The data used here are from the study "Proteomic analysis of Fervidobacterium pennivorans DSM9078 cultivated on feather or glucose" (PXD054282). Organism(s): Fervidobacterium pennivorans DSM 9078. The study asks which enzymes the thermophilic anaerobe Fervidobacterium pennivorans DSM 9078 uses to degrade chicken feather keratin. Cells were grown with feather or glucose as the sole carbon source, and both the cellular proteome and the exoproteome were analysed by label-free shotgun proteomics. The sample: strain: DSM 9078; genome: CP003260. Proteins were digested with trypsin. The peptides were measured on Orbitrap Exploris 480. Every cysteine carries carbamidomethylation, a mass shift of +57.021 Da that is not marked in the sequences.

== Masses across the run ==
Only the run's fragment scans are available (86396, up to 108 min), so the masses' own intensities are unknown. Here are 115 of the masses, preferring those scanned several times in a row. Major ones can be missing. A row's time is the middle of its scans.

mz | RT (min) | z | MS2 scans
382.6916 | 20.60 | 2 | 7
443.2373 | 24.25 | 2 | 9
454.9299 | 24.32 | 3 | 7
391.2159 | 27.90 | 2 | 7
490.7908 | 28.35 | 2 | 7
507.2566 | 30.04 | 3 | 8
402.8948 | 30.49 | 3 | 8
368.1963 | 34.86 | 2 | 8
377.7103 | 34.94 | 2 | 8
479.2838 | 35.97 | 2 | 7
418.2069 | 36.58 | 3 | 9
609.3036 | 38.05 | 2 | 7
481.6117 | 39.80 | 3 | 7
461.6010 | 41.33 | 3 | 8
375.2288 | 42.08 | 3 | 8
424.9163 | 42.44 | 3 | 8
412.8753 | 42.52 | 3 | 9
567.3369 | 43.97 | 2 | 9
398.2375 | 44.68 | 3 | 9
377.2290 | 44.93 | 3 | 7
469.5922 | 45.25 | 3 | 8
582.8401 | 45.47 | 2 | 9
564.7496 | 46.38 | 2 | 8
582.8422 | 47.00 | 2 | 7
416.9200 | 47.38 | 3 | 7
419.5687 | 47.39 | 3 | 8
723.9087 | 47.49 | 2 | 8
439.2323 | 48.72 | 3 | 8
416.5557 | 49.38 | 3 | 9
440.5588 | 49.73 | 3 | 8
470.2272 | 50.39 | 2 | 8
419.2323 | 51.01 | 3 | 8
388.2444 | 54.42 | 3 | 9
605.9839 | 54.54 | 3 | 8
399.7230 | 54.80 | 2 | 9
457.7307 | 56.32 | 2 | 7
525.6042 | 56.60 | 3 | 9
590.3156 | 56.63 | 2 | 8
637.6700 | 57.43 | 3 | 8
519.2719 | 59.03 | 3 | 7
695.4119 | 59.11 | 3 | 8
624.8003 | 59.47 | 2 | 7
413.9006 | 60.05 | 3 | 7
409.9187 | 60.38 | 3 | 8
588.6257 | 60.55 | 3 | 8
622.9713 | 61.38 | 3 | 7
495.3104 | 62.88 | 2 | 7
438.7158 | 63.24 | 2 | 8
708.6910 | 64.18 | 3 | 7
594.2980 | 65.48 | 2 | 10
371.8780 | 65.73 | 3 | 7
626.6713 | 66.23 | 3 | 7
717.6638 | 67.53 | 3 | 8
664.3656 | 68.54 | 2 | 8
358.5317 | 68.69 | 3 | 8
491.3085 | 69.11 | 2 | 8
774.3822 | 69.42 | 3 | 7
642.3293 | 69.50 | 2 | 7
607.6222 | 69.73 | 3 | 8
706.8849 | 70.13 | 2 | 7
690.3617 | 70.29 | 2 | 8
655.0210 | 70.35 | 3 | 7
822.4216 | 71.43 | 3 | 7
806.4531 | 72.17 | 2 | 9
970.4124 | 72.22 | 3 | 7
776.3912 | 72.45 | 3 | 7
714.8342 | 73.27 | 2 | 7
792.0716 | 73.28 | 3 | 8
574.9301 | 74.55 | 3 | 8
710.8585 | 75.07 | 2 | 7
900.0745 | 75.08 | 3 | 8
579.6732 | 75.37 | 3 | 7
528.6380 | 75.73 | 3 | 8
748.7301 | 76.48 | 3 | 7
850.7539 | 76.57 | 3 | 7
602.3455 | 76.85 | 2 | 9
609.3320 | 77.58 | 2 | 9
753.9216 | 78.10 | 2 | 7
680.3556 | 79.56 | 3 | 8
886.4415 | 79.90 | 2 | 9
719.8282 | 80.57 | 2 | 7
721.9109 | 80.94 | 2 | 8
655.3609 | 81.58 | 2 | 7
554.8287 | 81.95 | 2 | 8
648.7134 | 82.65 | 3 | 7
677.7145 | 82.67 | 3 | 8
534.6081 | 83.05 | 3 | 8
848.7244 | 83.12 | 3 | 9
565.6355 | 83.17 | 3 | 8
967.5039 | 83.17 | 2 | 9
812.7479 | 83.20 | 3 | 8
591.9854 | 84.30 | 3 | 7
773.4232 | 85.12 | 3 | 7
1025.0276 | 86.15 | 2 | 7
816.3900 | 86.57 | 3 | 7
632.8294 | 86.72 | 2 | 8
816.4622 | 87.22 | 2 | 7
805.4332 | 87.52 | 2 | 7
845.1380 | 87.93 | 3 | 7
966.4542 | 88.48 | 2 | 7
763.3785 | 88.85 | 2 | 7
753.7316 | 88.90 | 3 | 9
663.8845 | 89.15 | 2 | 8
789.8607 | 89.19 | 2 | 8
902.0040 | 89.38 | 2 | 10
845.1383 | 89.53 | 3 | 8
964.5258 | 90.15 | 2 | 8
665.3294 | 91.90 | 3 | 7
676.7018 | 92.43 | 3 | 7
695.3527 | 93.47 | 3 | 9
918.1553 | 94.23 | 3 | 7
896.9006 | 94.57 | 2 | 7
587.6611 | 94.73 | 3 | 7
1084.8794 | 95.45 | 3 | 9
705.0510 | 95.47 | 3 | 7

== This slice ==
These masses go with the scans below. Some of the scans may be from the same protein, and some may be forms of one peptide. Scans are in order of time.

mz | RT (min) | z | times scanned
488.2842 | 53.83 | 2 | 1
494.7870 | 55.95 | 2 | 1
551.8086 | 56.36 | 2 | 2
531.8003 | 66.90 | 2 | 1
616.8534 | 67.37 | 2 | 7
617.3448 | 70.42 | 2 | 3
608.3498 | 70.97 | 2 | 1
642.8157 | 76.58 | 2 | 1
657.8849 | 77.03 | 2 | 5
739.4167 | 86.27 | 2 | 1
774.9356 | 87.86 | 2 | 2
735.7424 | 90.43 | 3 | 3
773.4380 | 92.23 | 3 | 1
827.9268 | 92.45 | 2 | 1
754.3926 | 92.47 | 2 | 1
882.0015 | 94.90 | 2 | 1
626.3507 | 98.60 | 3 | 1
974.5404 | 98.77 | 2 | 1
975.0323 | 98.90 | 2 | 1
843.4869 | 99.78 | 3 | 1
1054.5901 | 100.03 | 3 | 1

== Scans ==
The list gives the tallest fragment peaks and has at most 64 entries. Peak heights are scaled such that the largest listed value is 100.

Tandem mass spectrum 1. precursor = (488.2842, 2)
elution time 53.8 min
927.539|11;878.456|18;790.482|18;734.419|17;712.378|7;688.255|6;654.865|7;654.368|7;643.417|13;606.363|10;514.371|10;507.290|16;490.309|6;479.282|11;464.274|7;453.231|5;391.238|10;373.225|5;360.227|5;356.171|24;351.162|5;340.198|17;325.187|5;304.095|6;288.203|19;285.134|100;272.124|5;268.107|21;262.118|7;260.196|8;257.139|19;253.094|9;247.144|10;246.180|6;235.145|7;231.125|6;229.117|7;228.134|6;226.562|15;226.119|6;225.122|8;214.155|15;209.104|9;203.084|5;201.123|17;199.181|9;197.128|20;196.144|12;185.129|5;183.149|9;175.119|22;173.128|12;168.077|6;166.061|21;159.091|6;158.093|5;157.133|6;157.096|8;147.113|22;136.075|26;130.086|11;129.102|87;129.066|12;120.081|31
Fragment assignments: 147.113 is y1 +K, 246.180 is y2 +V, 360.227 is y3 +N, 507.290 is y4 +F, 606.363 is y5 +V, 734.419 is y7 +GA, 129.102 is y1-H2O, 130.086 is y1-NH3, 225.122 is b2-NH3, 712.378 is b7-H2O, 214.155 is a2, 479.282 is prec-H2O++, 120.081 is immonium F
Plausible peptides:
- QLGAVFNVK | 95%

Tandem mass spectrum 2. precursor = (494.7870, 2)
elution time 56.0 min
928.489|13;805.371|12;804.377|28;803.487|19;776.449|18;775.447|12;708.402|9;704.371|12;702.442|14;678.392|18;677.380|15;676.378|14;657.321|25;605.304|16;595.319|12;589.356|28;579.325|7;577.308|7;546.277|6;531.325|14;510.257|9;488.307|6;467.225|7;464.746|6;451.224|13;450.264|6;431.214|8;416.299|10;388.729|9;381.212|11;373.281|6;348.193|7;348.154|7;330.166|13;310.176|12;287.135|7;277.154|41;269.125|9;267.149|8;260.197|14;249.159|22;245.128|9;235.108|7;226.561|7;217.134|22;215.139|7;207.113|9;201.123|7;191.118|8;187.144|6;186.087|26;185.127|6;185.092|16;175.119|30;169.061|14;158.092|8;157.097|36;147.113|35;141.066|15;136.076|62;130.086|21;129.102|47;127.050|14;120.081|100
Fragment assignments: 147.113 is y1 +K, 260.197 is y2 +I, 373.281 is y3 +I, 488.307 is y4 +D, 589.356 is y5 +T, 702.442 is y6 +L, 803.487 is y7 +T, 186.087 is b2 +AN, 287.135 is b3 +T, 129.102 is y1-H2O, 130.086 is y1-NH3, 450.264 is y8-H2O++, 169.061 is b2-NH3, 269.125 is b3-H2O, 158.092 is a2, 330.166 is int LTD, 431.214 is int TLTD
Plausible peptides:
- ANTLTDIIK | 99%

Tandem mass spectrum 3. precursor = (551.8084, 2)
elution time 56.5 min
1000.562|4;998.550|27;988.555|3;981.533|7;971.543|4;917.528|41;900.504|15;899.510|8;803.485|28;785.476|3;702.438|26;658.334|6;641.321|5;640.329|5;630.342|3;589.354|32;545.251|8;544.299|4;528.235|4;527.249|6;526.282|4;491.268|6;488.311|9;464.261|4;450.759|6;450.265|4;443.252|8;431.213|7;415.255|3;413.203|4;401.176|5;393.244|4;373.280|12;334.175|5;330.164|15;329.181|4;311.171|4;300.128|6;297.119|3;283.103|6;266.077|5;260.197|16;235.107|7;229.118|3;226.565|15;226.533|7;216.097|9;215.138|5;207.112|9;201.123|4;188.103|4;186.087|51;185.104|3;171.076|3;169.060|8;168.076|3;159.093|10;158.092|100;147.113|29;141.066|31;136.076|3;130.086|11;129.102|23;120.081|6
Relative to scan 2, the neutral mass is about 114.04 Da heavier. The peaks in common include that scan's y1, y2, y3, y4, y5, y6 and y7. Shifted by that mass: scan 2's b2 to 300.128 (b3 here), b3 to 401.176 (b4 here).
Fragment assignments: 147.113 is y1 +K, 260.197 is y2 +I, 373.280 is y3 +I, 488.311 is y4 +D, 589.354 is y5 +T, 702.438 is y6 +L, 803.485 is y7 +T, 917.528 is y8 +N, 186.087 is b2 +NA, 300.128 is b3 +N, 401.176 is b4 +T, 129.102 is y1-H2O, 130.086 is y1-NH3, 785.476 is y7-H2O, 393.244 is y7-H2O++, 899.510 is y8-H2O, 900.504 is y8-NH3, 450.265 is y8-H2O++, 450.759 is y8-NH3++, 971.543 is y9-NH3, 168.076 is b2-H2O, 169.060 is b2-NH3, 283.103 is b3-NH3, 158.092 is a2, 188.103 is int NT-CO, 201.123 is int DI-CO, 215.138 is int TL, 216.097 is int NT, 229.118 is int DI, 311.171 is int NTL-H2O, 329.181 is int NTL, 330.164 is int LTD, 431.213 is int TLTD, 443.252 is int LTDI
Plausible peptides:
- NANTLTDIIK | 99%

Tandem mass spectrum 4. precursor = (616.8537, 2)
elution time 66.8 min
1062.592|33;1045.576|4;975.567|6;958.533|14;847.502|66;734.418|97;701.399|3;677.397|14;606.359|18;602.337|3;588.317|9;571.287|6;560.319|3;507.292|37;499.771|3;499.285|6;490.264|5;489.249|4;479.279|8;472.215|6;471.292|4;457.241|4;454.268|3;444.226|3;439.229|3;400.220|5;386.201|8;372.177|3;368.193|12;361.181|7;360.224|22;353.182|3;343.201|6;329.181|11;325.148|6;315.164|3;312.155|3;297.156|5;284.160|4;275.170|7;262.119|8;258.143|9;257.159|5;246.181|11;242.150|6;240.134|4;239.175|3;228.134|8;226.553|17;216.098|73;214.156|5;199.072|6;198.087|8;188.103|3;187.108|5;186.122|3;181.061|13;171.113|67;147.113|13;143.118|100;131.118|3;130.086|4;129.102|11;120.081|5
Compared with scan 1, the neutral mass is about 257.14 Da heavier. The peaks in common include scan 1's y1, y2, y3, y4, y5 and y7.
Fragment assignments: 147.113 is y1 +K, 246.181 is y2 +V, 360.224 is y3 +N, 507.292 is y4 +F, 606.359 is y5 +V, 677.397 is y6 +A, 734.418 is y7 +G, 847.502 is y8 +L, 975.567 is y9 +Q, 1062.592 is y10 +S, 171.113 is b2 +AV, 258.143 is b3 +S, 386.201 is b4 +Q, 499.285 is b5 +L, 129.102 is y1-H2O, 130.086 is y1-NH3, 490.264 is y4-NH3, 958.533 is y9-NH3, 240.134 is b3-H2O, 368.193 is b4-H2O, 143.118 is a2, 471.292 is a5, 187.108 is int VS, 188.103 is int SQ-CO, 198.087 is int SQ-H2O, 214.156 is int QL-CO, 216.098 is int SQ, 228.134 is int GAV, 242.150 is int QL, 262.119 is int FN, 297.156 is int VSQ-H2O, 315.164 is int VSQ, 329.181 is int SQL, 120.081 is immonium F
Plausible peptides:
- AVSQLGAVFNVK | 99%

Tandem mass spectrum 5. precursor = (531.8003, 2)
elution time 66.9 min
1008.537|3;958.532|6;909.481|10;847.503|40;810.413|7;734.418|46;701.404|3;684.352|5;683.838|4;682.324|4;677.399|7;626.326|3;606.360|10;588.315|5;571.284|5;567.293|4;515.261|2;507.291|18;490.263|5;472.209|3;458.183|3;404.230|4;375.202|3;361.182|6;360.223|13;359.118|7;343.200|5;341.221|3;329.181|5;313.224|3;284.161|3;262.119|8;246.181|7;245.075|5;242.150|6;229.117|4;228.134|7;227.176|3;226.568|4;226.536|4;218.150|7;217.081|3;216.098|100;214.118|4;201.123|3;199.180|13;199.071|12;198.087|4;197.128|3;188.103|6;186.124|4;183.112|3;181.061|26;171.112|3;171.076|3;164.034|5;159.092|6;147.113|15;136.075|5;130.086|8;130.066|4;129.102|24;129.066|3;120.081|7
Compared with scan 1, this peptide measures about 87.03 Da heavier. Recurring here: scan 1's y1, y2, y3, y4, y5 and y7.
Fragment assignments: 147.113 is y1 +K, 246.181 is y2 +V, 360.223 is y3 +N, 507.291 is y4 +F, 606.360 is y5 +V, 677.399 is y6 +A, 734.418 is y7 +G, 847.503 is y8 +L, 216.098 is b2 +SQ, 329.181 is b3 +L, 129.102 is y1-H2O, 130.086 is y1-NH3, 343.200 is y3-NH3, 490.263 is y4-NH3, 958.532 is y9-NH3, 198.087 is b2-H2O, 199.071 is b2-NH3, 188.103 is a2, 129.066 is int GA, 171.112 is int LG, 186.124 is int NV-CO, 214.118 is int NV, 228.134 is int GAV, 242.150 is int QL, 262.119 is int FN, 375.202 is int GAVF, 120.081 is immonium F
Plausible peptides:
- SQLGAVFNVK | 99%

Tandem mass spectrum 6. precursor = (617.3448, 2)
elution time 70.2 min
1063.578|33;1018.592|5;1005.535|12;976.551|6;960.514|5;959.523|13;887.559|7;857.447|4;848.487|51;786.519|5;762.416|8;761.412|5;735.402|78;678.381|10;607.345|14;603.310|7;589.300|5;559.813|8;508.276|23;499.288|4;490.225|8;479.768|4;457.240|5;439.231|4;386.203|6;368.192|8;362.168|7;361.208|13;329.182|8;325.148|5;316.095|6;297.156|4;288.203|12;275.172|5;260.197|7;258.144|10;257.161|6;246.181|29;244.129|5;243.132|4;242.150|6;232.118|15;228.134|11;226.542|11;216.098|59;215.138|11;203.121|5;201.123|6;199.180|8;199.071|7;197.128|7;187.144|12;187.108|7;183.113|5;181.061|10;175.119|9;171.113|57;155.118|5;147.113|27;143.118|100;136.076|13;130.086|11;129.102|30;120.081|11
Compared with scan 4, this peptide measures about 0.98 Da heavier. The peaks in common include scan 4's b2, b3, b4, b5, y1 and y2. Moved by the same mass: that scan's y3 to 361.208, y4 to 508.276, y5 to 607.345, y6 to 678.381, y7 to 735.402.
Fragment assignments: 147.113 is y1 +K, 246.181 is y2 +V, 361.208 is y3 +N[Deamidated], 508.276 is y4 +F, 607.345 is y5 +V, 678.381 is y6 +A, 735.402 is y7 +G, 848.487 is y8 +L, 976.551 is y9 +Q, 1063.578 is y10 +S, 171.113 is b2 +AV, 258.144 is b3 +S, 386.203 is b4 +Q, 499.288 is b5 +L, 129.102 is y1-H2O, 130.086 is y1-NH3, 959.523 is y9-NH3, 368.192 is b4-H2O, 143.118 is a2, 187.108 is int VS, 216.098 is int SQ, 228.134 is int GAV, 242.150 is int QL, 329.182 is int SQL, 120.081 is immonium F
Plausible peptides:
- AVSQLGAVFN[Deamidated]VK | 99%

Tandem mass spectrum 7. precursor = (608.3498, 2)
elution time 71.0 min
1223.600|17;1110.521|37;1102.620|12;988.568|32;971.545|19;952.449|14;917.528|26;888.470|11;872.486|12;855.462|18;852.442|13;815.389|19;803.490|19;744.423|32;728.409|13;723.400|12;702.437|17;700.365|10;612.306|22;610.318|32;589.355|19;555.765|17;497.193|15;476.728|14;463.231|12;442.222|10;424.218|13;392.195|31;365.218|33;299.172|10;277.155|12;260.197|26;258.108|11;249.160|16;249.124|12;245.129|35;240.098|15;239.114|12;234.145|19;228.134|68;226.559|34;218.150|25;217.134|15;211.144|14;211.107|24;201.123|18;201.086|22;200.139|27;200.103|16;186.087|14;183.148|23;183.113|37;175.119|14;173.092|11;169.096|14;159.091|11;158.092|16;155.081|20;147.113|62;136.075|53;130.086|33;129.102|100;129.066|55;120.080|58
Relative to scan 3, the neutral mass is about 113.08 Da heavier. Shared peaks include that scan's y1, y2, y5, y6, y7 and y8. Moved by the same mass: that scan's b2 to 299.172 (b3 here).
Fragment assignments: 147.113 is y1 +K, 260.197 is y2 +I, 589.355 is y5 +TDI, 702.437 is y6 +L, 803.490 is y7 +T, 917.528 is y8 +N, 988.568 is y9 +A, 1102.620 is y10 +N, 228.134 is b2 +LN, 299.172 is b3 +A, 129.102 is y1-H2O, 130.086 is y1-NH3, 971.545 is y9-NH3, 211.107 is b2-NH3, 610.318 is b6-NH3, 200.139 is a2
Plausible peptides:
- LNANTLTDIIK | 99%

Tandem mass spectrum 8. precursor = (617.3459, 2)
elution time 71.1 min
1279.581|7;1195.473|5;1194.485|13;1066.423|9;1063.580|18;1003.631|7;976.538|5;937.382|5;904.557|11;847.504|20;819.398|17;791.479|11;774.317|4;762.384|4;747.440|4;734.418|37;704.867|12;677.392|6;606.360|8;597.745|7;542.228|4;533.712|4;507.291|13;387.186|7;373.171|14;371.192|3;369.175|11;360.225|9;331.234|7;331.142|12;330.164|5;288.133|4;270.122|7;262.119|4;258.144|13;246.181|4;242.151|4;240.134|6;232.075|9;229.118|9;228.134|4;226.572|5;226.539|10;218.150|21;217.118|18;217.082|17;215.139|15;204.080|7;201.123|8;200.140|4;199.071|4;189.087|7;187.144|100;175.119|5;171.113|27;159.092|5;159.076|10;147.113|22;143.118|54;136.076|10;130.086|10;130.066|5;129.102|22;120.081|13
The same precursor as scan 6. A modification may sit on another residue here, which would move the fragments between the two sites. Shared peaks include scan 6's b2, b3, y1, y2, y9 and y10.
Fragment assignments: 147.113 is y1 +K, 246.181 is y2 +V, 360.225 is y3 +N, 507.291 is y4 +F, 606.360 is y5 +V, 677.392 is y6 +A, 734.418 is y7 +G, 847.504 is y8 +L, 976.538 is y9 +Q[Deamidated], 1063.580 is y10 +S, 171.113 is b2 +AV, 258.144 is b3 +S, 387.186 is b4 +Q[Deamidated], 129.102 is y1-H2O, 130.086 is y1-NH3, 240.134 is b3-H2O, 369.175 is b4-H2O, 143.118 is a2, 228.134 is int GAV, 242.151 is int LGA, 330.164 is int SQ[Deamidated]L, 371.192 is int Q[Deamidated]LGA, 120.081 is immonium F
Plausible peptides:
- AVSQ[Deamidated]LGAVFNVK | 99%

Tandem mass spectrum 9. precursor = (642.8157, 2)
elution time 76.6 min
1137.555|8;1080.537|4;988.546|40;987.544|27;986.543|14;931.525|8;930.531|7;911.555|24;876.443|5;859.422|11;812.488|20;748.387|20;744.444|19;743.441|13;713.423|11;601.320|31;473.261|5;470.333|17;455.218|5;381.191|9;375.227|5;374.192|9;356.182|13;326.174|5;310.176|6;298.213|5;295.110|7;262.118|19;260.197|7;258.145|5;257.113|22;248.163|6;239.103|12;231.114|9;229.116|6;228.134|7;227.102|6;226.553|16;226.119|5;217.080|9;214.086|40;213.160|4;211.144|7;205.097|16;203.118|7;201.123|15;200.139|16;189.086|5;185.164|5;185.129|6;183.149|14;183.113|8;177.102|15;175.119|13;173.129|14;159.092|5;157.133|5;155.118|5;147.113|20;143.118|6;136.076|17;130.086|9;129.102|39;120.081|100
Fragment assignments: 147.113 is y1 +K, 375.227 is y3 +VE, 601.320 is y5 +PE, 748.387 is y6 +F, 876.443 is y7 +Q, 1080.537 is y9 +GF, 1137.555 is y10 +G, 205.097 is b2 +FG, 262.118 is b3 +G, 129.102 is y1-H2O, 130.086 is y1-NH3, 258.145 is y2-H2O, 859.422 is y7-NH3, 177.102 is a2, 120.081 is immonium F
Plausible peptides:
- FGGFQFPEVEK | 99%

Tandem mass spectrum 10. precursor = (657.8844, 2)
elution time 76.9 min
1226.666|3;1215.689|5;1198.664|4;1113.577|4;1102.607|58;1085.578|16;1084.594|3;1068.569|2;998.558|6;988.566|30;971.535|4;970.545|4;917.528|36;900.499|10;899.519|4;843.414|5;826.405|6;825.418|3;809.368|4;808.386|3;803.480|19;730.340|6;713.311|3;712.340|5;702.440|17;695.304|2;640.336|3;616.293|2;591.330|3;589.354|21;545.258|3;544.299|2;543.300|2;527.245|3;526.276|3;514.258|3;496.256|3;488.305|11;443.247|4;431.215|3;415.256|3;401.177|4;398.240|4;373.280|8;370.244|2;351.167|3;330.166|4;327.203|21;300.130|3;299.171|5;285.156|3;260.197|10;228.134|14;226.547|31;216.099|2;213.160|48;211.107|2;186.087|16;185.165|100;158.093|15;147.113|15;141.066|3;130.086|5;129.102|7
Compared with scan 7, the neutral mass is about 99.07 Da heavier. The peaks in common include scan 7's y1, y2, y5, y6, y7, y8, y9 and y10. Moved by the same mass: that scan's b2 to 327.203 (b3 here), b3 to 398.240 (b4 here).
Fragment assignments: 147.113 is y1 +K, 260.197 is y2 +I, 373.280 is y3 +I, 488.305 is y4 +D, 589.354 is y5 +T, 702.440 is y6 +L, 803.480 is y7 +T, 917.528 is y8 +N, 988.566 is y9 +A, 1102.607 is y10 +N, 1215.689 is y11 +L, 213.160 is b2 +VL, 327.203 is b3 +N, 398.240 is b4 +A, 129.102 is y1-H2O, 130.086 is y1-NH3, 899.519 is y8-H2O, 900.499 is y8-NH3, 970.545 is y9-H2O, 971.535 is y9-NH3, 1084.594 is y10-H2O, 1085.578 is y10-NH3, 543.300 is y10-NH3++, 1198.664 is y11-NH3, 185.165 is a2, 370.244 is a4, 158.093 is int NA-CO, 186.087 is int NA, 216.099 is int NT, 228.134 is int LN, 299.171 is int LNA, 300.130 is int NAN, 330.166 is int LTD, 401.177 is int NANT, 431.215 is int TLTD, 443.247 is int LTDI
Plausible peptides:
- VLNANTLTDIIK | 99%

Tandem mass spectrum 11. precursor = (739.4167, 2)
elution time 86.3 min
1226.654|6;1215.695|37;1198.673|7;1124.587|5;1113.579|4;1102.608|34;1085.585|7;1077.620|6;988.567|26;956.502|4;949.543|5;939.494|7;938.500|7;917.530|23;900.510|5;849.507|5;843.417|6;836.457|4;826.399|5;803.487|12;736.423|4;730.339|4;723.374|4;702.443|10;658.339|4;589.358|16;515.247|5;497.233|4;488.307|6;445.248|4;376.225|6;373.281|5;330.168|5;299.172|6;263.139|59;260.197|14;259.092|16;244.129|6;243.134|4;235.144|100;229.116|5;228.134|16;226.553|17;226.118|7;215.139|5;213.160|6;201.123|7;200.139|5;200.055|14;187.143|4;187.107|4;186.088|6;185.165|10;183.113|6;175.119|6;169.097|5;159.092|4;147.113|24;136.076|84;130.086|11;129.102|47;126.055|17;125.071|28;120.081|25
Compared with scan 10, this peptide measures about 163.06 Da heavier. Recurring here: scan 10's y4, y5, y6, y7, y8, y9, y10 and y11. Moved by the same mass: that scan's b2 to 376.225 (b3 here).
Fragment assignments: 147.113 is y1 +K, 260.197 is y2 +I, 373.281 is y3 +I, 488.307 is y4 +D, 589.358 is y5 +T, 702.443 is y6 +L, 803.487 is y7 +T, 917.530 is y8 +N, 988.567 is y9 +A, 1102.608 is y10 +N, 1215.695 is y11 +L, 263.139 is b2 +YV, 376.225 is b3 +L, 129.102 is y1-H2O, 130.086 is y1-NH3, 900.510 is y8-NH3, 1085.585 is y10-NH3, 1198.673 is y11-NH3, 235.144 is a2, 185.165 is int VL-CO, 186.088 is int NA, 187.143 is int TL-CO, 200.139 is int LN-CO, 201.123 is int DI-CO, 213.160 is int VL, 215.139 is int TL, 228.134 is int LN, 229.116 is int DI, 299.172 is int LNA, 330.168 is int LTD, 136.076 is immonium Y
Plausible peptides:
- YVLNANTLTDIIK | 99%

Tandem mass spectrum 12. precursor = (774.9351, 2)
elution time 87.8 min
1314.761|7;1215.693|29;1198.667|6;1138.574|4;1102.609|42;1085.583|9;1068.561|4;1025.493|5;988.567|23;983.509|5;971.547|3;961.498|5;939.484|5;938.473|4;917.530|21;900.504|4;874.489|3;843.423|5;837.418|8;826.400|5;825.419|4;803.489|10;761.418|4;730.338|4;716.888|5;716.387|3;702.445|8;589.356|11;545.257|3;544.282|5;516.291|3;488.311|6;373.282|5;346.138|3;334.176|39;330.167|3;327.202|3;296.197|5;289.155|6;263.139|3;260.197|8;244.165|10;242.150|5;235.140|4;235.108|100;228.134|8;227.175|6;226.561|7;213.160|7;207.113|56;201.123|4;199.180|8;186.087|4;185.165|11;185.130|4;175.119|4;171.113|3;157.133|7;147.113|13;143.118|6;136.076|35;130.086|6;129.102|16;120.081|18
Relative to scan 11, the neutral mass is about 71.04 Da heavier. Shared peaks include scan 11's y4, y5, y6, y7, y8, y9, y10 and y11. Shifted by that mass: scan 11's b2 to 334.176 (b3 here).
Fragment assignments: 147.113 is y1 +K, 260.197 is y2 +I, 373.282 is y3 +I, 488.311 is y4 +D, 589.356 is y5 +T, 702.445 is y6 +L, 803.489 is y7 +T, 917.530 is y8 +N, 988.567 is y9 +A, 1102.609 is y10 +N, 1215.693 is y11 +L, 1314.761 is y12 +V, 235.108 is b2 +AY, 334.176 is b3 +V, 129.102 is y1-H2O, 130.086 is y1-NH3, 900.504 is y8-NH3, 971.547 is y9-NH3, 1085.583 is y10-NH3, 1198.667 is y11-NH3, 544.282 is b5-NH3, 207.113 is a2, 185.165 is int VL-CO, 186.087 is int NA, 199.180 is int II-CO, 213.160 is int VL, 227.175 is int II, 228.134 is int LN, 263.139 is int YV, 327.202 is int VLN, 330.167 is int LTD, 136.076 is immonium Y
Plausible peptides:
- AYVLNANTLTDIIK | 99%

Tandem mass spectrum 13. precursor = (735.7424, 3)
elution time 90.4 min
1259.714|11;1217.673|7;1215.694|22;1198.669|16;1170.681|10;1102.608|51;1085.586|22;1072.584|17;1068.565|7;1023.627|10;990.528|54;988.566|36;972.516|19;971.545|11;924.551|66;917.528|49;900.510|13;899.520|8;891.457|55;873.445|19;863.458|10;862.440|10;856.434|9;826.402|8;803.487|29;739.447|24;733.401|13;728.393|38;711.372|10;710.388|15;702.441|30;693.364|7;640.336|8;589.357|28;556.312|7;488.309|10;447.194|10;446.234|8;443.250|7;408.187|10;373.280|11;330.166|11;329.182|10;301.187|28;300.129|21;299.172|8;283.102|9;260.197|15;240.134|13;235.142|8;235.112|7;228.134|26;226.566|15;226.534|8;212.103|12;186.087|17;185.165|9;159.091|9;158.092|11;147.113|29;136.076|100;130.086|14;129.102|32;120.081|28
Compared with scan 12, this peptide measures about 656.35 Da heavier. Recurring here: that scan's y4, y5, y6, y7, y8, y9, y10 and y11. Shifted by that mass: that scan's b2 to 891.457 (b8 here), b3 to 990.528 (b9 here).
Fragment assignments: 147.113 is y1 +K, 260.197 is y2 +I, 373.280 is y3 +I, 488.309 is y4 +D, 589.357 is y5 +T, 702.441 is y6 +L, 803.487 is y7 +T, 917.528 is y8 +N, 988.566 is y9 +A, 1102.608 is y10 +N, 1215.694 is y11 +L, 329.182 is b3 +EKA, 556.312 is b5 +NL, 728.393 is b7 +TA, 891.457 is b8 +Y, 446.234 is b8++, 990.528 is b9 +V, 129.102 is y1-H2O, 130.086 is y1-NH3, 899.520 is y8-H2O, 900.510 is y8-NH3, 971.545 is y9-NH3, 1198.669 is y11-NH3, 240.134 is b2-H2O, 640.336 is b6-NH3, 710.388 is b7-H2O, 711.372 is b7-NH3, 873.445 is b8-H2O, 972.516 is b9-H2O, 1085.586 is b10-H2O, 693.364 is b13-NH3++, 301.187 is a3, 863.458 is a8, 158.092 is int AN-CO, 186.087 is int AN, 228.134 is int NL, 299.172 is int ANL, 300.129 is int NAN, 330.166 is int LTD, 443.250 is int LTDI, 136.076 is immonium Y
Plausible peptides:
- EKANLTAYVLNANTLTDIIK | 99%

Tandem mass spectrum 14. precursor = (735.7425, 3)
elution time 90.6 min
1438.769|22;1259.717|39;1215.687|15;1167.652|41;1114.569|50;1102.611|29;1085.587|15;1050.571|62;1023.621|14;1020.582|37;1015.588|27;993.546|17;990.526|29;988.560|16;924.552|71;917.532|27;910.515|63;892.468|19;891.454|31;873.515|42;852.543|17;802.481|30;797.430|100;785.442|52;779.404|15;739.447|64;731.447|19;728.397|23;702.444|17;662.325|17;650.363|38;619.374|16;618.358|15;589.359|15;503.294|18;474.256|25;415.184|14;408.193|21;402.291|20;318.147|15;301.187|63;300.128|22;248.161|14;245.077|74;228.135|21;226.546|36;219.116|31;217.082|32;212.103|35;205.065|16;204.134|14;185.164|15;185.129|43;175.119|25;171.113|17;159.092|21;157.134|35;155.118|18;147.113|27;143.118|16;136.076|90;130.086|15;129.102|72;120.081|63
Same precursor as scan 13 and at about the same time. Recurring here: scan 13's b9, y1, y5, y6, y8, y9, y10 and y11.
Fragment assignments: 147.113 is y1 +K, 589.359 is y5, 702.444 is y6 +L, 917.532 is y8 +NT, 988.560 is y9 +A, 1102.611 is y10 +N, 1215.687 is y11 +L, 728.397 is b7, 891.454 is b8 +Y, 990.526 is b9 +V, 129.102 is y1-H2O, 130.086 is y1-NH3, 1085.587 is b10-H2O, 301.187 is a3, 300.128 is int NAN, 136.076 is immonium Y
Plausible peptides:
- EKANLTAYVLNANTLTDIIK | 90%

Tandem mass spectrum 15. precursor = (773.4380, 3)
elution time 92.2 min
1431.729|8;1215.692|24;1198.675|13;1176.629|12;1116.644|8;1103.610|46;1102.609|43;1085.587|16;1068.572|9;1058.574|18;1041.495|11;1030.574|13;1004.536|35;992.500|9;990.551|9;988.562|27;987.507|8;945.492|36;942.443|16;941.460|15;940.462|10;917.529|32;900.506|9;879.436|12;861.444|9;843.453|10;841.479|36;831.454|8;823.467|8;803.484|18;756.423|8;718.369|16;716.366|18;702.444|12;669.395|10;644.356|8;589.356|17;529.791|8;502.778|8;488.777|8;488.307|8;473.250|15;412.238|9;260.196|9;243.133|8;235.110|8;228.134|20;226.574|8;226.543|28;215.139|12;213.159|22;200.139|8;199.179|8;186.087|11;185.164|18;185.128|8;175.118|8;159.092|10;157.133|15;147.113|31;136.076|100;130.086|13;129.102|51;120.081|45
Against scan 14, the neutral mass is about 113.09 Da heavier. Recurring here: scan 14's y1, y5, y6, y8, y9, y10 and y11. Moved by the same mass: that scan's b7 to 841.479 (b8 here), b8 to 1004.536 (b9 here), b9 to 1103.610 (b10 here).
Fragment assignments: 147.113 is y1 +K, 260.196 is y2 +I, 488.307 is y4 +DI, 589.356 is y5 +T, 702.444 is y6 +L, 803.484 is y7 +T, 917.529 is y8 +N, 988.562 is y9 +A, 1102.609 is y10 +N, 1215.692 is y11 +L, 243.133 is b2 +LE, 669.395 is b6, 841.479 is b8 +TA, 1004.536 is b9 +Y, 502.778 is b9++, 1103.610 is b10 +V, 129.102 is y1-H2O, 130.086 is y1-NH3, 900.506 is y8-NH3, 823.467 is b8-H2O, 412.238 is b8-H2O++, 987.507 is b9-NH3, 1085.587 is b10-H2O, 1198.675 is b11-H2O, 215.139 is a2, 185.164 is int VL-CO, 186.087 is int AN, 200.139 is int KA, 213.159 is int VL, 228.134 is int NL, 235.110 is int AY, 136.076 is immonium Y
Plausible peptides:
- LEKANLTAYVLNANTLTDIIK | 99%

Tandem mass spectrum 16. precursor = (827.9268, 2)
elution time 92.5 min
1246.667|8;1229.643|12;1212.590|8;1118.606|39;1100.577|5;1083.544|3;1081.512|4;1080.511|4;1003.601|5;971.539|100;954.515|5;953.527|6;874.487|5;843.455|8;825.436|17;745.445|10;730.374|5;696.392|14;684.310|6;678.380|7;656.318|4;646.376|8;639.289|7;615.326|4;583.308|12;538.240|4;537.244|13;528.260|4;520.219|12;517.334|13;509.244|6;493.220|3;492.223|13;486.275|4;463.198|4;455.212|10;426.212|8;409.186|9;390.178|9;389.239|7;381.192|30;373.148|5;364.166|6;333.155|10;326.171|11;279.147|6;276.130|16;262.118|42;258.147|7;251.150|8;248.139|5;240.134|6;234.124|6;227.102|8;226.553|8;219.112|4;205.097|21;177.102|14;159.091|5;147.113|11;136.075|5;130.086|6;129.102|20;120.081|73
Against scan 9, this peptide measures about 370.22 Da heavier. Recurring here: that scan's b2, b3 and y1. Moved by the same mass: scan 9's y3 to 745.445 (y6 here), y5 to 971.539 (y8 here), y6 to 1118.606 (y9 here), y7 to 1246.667 (y10 here).
Fragment assignments: 147.113 is y1 +K, 389.239 is y3 +LE, 517.334 is y4 +K, 646.376 is y5 +E, 745.445 is y6 +V, 874.487 is y7 +E, 971.539 is y8 +P, 486.275 is y8++, 1118.606 is y9 +F, 1246.667 is y10 +Q, 205.097 is b2 +FG, 262.118 is b3 +G, 409.186 is b4 +F, 537.244 is b5 +Q, 684.310 is b6 +F, 129.102 is y1-H2O, 130.086 is y1-NH3, 258.147 is y2-H2O, 953.527 is y8-H2O, 954.515 is y8-NH3, 1229.643 is y10-NH3, 615.326 is y10-NH3++, 520.219 is b5-NH3, 177.102 is a2, 234.124 is a3, 381.192 is a4, 656.318 is a6, 227.102 is int PE, 326.171 is int PEV, 333.155 is int GFQ, 390.178 is int GGFQ, 455.212 is int PEVE, 583.308 is int PEVEK, 696.392 is int PEVEKL, 120.081 is immonium F
Plausible peptides:
- FGGFQFPEVEKLEK | 99%

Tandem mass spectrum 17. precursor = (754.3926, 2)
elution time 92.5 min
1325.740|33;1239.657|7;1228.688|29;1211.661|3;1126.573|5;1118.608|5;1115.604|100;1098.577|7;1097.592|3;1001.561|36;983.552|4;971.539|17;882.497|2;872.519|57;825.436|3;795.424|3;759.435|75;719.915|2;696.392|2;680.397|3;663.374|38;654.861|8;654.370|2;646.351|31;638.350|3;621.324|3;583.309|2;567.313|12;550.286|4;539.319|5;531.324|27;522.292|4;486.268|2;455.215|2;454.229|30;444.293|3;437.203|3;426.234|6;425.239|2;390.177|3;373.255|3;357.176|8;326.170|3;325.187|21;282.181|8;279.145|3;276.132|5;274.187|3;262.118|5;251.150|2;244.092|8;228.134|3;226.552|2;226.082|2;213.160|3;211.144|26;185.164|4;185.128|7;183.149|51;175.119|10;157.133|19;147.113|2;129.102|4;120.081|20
Fragment assignments: 147.113 is y1 +K, 971.539 is y8, 1118.608 is y9 +F, 262.118 is b3 +GGF, 390.177 is b4 +Q, 129.102 is y1-H2O, 120.081 is immonium F
Plausible peptides:
- GGFQFPEVEKLEK | 40%

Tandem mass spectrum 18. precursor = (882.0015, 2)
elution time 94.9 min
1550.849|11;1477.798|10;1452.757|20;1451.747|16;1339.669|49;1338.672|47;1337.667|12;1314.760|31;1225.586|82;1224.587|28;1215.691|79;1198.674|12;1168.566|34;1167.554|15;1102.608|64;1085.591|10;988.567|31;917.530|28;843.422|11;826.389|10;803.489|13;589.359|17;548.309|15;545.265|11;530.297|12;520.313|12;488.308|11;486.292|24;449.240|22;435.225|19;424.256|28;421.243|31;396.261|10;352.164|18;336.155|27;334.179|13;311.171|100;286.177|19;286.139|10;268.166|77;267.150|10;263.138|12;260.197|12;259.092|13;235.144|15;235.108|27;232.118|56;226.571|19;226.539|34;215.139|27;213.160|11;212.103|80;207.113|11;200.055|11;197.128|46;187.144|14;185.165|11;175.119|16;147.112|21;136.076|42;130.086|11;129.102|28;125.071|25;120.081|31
Compared with scan 12, the neutral mass is about 214.13 Da heavier. The peaks in common include scan 12's y4, y5, y7, y8, y9, y10, y11 and y12. Moved by the same mass: that scan's b2 to 449.240 (b4 here), b3 to 548.309 (b5 here).
Fragment assignments: 147.112 is y1 +K, 260.197 is y2 +I, 488.308 is y4 +DI, 589.359 is y5 +T, 803.489 is y7 +TL, 917.530 is y8 +N, 988.567 is y9 +A, 1102.608 is y10 +N, 1215.691 is y11 +L, 1314.760 is y12 +V, 215.139 is b2 +LT, 286.177 is b3 +A, 449.240 is b4 +Y, 548.309 is b5 +V, 129.102 is y1-H2O, 130.086 is y1-NH3, 1085.591 is y10-NH3, 1198.674 is y11-NH3, 197.128 is b2-H2O, 268.166 is b3-H2O, 530.297 is b5-H2O, 187.144 is a2, 421.243 is a4, 520.313 is a5, 336.155 is int TAY, 435.225 is int TAYV, 136.076 is immonium Y
Plausible peptides:
- LTAYVLNANTLTDIIK | 99%

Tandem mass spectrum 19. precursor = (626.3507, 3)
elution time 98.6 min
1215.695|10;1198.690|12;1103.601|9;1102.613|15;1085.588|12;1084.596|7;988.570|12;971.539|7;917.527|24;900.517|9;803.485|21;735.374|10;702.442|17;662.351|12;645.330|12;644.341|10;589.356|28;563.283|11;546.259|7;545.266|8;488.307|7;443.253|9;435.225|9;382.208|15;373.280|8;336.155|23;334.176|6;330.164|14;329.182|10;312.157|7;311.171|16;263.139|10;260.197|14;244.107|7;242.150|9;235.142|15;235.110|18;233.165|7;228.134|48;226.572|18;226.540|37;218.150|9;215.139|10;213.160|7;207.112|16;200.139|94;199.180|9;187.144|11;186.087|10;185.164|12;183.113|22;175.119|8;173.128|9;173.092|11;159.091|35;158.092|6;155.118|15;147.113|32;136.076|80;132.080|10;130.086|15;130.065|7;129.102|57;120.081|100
Relative to scan 18, this peptide measures about 114.04 Da heavier. Shared peaks include that scan's y2, y4, y5, y7, y8, y9, y10 and y11. Shifted by that mass: that scan's b2 to 329.182 (b3 here), b4 to 563.283 (b5 here), b5 to 662.351 (b6 here).
Fragment assignments: 147.113 is y1 +K, 260.197 is y2 +I, 373.280 is y3 +I, 187.144 is y3++, 488.307 is y4 +D, 589.356 is y5 +T, 702.442 is y6 +L, 803.485 is y7 +T, 917.527 is y8 +N, 988.570 is y9 +A, 1102.613 is y10 +N, 1215.695 is y11 +L, 228.134 is b2 +NL, 329.182 is b3 +T, 563.283 is b5 +AY, 662.351 is b6 +V, 129.102 is y1-H2O, 130.086 is y1-NH3, 971.539 is y9-NH3, 1084.596 is y10-H2O, 1085.588 is y10-NH3, 311.171 is b3-H2O, 312.157 is b3-NH3, 382.208 is b4-H2O, 545.266 is b5-H2O, 546.259 is b5-NH3, 644.341 is b6-H2O, 645.330 is b6-NH3, 200.139 is a2, 158.092 is int NA-CO, 173.092 is int TA, 185.164 is int VL-CO, 186.087 is int NA, 207.112 is int AY-CO, 213.160 is int VL, 215.139 is int LT, 235.110 is int AY, 235.142 is int YV-CO, 263.139 is int YV, 330.164 is int LTD, 334.176 is int AYV, 336.155 is int TAY, 435.225 is int TAYV, 443.253 is int LTDI, 136.076 is immonium Y
Plausible peptides:
- NLTAYVLNANTLTDIIK | 99%

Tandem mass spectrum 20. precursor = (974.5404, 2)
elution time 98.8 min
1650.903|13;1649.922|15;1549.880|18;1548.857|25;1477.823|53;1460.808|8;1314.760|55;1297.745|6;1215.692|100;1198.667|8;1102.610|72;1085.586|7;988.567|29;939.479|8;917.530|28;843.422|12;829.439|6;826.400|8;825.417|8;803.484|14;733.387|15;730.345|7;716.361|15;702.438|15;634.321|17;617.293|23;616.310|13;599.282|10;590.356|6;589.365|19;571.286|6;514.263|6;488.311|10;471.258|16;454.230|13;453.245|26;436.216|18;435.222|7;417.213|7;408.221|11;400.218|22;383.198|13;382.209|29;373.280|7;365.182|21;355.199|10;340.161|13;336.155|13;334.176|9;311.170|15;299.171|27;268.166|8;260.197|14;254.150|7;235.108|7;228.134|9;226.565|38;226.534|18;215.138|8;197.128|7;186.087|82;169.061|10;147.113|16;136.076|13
Compared with scan 19, the neutral mass is about 71.04 Da heavier. Recurring here: that scan's y3, y4, y6, y7, y8, y9, y10 and y11. Shifted by that mass: that scan's b2 to 299.171 (b3 here), b3 to 400.218 (b4 here), b5 to 634.321 (b6 here), b6 to 733.387 (b7 here).
Fragment assignments: 147.113 is y1 +K, 260.197 is y2 +I, 373.280 is y3 +I, 488.311 is y4 +D, 702.438 is y6 +LT, 803.484 is y7 +T, 917.530 is y8 +N, 988.567 is y9 +A, 1102.610 is y10 +N, 1215.692 is y11 +L, 1314.760 is y12 +V, 1477.823 is y13 +Y, 1548.857 is y14 +A, 1649.922 is y15 +T, 186.087 is b2 +AN, 299.171 is b3 +L, 400.218 is b4 +T, 471.258 is b5 +A, 634.321 is b6 +Y, 733.387 is b7 +V, 1085.586 is y10-NH3, 1198.667 is y11-NH3, 1297.745 is y12-NH3, 1460.808 is y13-NH3, 169.061 is b2-NH3, 382.209 is b4-H2O, 453.245 is b5-H2O, 454.230 is b5-NH3, 616.310 is b6-H2O, 617.293 is b6-NH3, 716.361 is b7-NH3, 829.439 is b8-NH3, 197.128 is int LT-H2O, 215.138 is int LT, 228.134 is int NL, 235.108 is int AY, 334.176 is int AYV, 336.155 is int TAY, 435.222 is int TAYV, 136.076 is immonium Y
Plausible peptides:
- ANLTAYVLNANTLTDIIK | 99%

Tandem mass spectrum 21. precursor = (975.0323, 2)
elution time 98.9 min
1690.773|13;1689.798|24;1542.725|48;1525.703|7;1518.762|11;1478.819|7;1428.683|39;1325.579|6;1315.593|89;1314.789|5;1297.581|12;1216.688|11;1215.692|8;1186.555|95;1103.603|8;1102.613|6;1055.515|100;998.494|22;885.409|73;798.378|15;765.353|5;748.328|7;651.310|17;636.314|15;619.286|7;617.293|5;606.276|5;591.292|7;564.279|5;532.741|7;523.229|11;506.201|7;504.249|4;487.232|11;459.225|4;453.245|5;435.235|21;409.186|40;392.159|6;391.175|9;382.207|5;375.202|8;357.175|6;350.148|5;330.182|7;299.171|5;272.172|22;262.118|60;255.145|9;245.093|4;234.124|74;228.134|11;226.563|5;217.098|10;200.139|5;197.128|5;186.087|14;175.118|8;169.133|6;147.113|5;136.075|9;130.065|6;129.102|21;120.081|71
Fragment assignments: 147.113 is y1 +K, 1103.603 is y10, 1216.688 is y11 +L, 1478.819 is y13 +YV, 186.087 is b2 +AN, 299.171 is b3 +L, 129.102 is y1-H2O, 382.207 is b4-H2O, 453.245 is b5-H2O, 617.293 is b6-NH3, 136.075 is immonium Y
Plausible peptides:
- ANLTAYVLN[Deamidated]ANTLTDIIK | 30%
- ANLTAYVLNAN[Deamidated]TLTDIIK | 25%
Too few site-determining ions to place the modification firmly.

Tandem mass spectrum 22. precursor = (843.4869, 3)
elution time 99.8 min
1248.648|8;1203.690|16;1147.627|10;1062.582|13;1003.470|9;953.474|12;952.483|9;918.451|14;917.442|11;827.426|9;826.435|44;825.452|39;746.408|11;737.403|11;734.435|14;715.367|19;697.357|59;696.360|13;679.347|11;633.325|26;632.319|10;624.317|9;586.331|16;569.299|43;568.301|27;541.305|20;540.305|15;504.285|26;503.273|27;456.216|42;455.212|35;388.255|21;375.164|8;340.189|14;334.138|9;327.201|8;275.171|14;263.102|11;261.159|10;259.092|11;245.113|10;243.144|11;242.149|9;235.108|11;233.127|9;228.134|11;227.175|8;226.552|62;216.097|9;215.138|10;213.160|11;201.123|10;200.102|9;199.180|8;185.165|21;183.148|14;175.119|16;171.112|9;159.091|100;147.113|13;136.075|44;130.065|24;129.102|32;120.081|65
Fragment assignments: nothing assigned
Plausible peptides: unassigned

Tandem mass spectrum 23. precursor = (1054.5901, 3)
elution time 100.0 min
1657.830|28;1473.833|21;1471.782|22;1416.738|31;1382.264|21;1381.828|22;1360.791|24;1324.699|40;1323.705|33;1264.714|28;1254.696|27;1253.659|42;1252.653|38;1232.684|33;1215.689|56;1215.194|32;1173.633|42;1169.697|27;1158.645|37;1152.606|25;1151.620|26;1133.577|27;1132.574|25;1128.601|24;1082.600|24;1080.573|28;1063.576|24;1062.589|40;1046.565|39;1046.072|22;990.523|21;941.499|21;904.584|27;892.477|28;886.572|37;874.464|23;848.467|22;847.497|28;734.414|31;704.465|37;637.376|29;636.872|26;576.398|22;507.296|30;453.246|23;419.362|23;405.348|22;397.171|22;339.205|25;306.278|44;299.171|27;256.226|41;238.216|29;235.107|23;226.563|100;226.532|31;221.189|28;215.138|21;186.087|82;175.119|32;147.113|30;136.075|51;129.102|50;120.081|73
Relative to scan 20, the neutral mass is about 1213.68 Da heavier. The peaks in common include scan 20's b2, b3 and y1.
Fragment assignments: 147.113 is y1 +K, 507.296 is y4 +FNV, 339.205 is y6++ +AV, 734.414 is y7 +G, 847.497 is y8 +L, 1062.589 is y10 +SQ, 1232.684 is y12 +AV, 1360.791 is y13 +K, 1158.645 is y22++, 1215.194 is y23++ +L, 1264.714 is y24++ +V, 186.087 is b2 +AN, 299.171 is b3 +L, 129.102 is y1-H2O, 1215.689 is y12-NH3, 453.246 is b5-H2O, 120.081 is immonium F, 136.075 is immonium Y
Plausible peptides:
- ANLTAYVLNANTLTDIIKAVSQLGAVFNVK | 90%

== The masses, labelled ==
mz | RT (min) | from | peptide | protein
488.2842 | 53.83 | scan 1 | QLGAVFNVK | ABC-type Fe3+-hydroxamate transport system, periplasmic component (H9UBL8)
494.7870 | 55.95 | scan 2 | ANTLTDIIK | ABC-type Fe3+-hydroxamate transport system, periplasmic component (H9UBL8)
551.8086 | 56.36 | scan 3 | NANTLTDIIK | ABC-type Fe3+-hydroxamate transport system, periplasmic component (H9UBL8)
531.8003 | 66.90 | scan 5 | SQLGAVFNVK | ABC-type Fe3+-hydroxamate transport system, periplasmic component (H9UBL8)
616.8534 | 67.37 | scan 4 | AVSQLGAVFNVK | ABC-type Fe3+-hydroxamate transport system, periplasmic component (H9UBL8)
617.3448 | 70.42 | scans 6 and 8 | AVSQ[Deamidated]LGAVFNVK | ABC-type Fe3+-hydroxamate transport system, periplasmic component (H9UBL8)
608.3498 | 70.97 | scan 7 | LNANTLTDIIK | ABC-type Fe3+-hydroxamate transport system, periplasmic component (H9UBL8)
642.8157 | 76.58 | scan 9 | FGGFQFPEVEK | ABC-type Fe3+-hydroxamate transport system, periplasmic component (H9UBL8)
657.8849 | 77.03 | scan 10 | VLNANTLTDIIK | ABC-type Fe3+-hydroxamate transport system, periplasmic component (H9UBL8)
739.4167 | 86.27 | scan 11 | YVLNANTLTDIIK | ABC-type Fe3+-hydroxamate transport system, periplasmic component (H9UBL8)
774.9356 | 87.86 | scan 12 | AYVLNANTLTDIIK | ABC-type Fe3+-hydroxamate transport system, periplasmic component (H9UBL8)
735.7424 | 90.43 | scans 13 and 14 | EKANLTAYVLNANTLTDIIK | ABC-type Fe3+-hydroxamate transport system, periplasmic component (H9UBL8)
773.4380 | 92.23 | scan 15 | LEKANLTAYVLNANTLTDIIK | ABC-type Fe3+-hydroxamate transport system, periplasmic component (H9UBL8)
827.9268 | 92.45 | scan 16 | FGGFQFPEVEKLEK | ABC-type Fe3+-hydroxamate transport system, periplasmic component (H9UBL8)
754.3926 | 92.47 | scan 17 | GGFQFPEVEKLEK (only a guess) | ABC-type Fe3+-hydroxamate transport system, periplasmic component (H9UBL8), if the peptide is right
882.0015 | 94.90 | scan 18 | LTAYVLNANTLTDIIK | ABC-type Fe3+-hydroxamate transport system, periplasmic component (H9UBL8)
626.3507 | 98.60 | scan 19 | NLTAYVLNANTLTDIIK | ABC-type Fe3+-hydroxamate transport system, periplasmic component (H9UBL8)
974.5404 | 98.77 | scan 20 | ANLTAYVLNANTLTDIIK | ABC-type Fe3+-hydroxamate transport system, periplasmic component (H9UBL8)
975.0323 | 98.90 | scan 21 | ANLTAYVLN[Deamidated]ANTLTDIIK (only a guess) | ABC-type Fe3+-hydroxamate transport system, periplasmic component (H9UBL8), if the peptide is right
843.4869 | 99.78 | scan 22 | unknown | -
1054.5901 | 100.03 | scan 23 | ANLTAYVLNANTLTDIIKAVSQLGAVFNVK | ABC-type Fe3+-hydroxamate transport system, periplasmic component (H9UBL8)

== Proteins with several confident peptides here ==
- Scans 1, 2, 3, 4, 5, 6, 7, 8, 9, 10, 11, 12, 13, 14, 15, 16, 18, 19, 20 and 23: 17 peptides of ABC-type Fe3+-hydroxamate transport system, periplasmic component (Ferpe_0795, H9UBL8). These scans cover residues 104-147 of its 302 residues. Scans 17 and 21 may belong here too.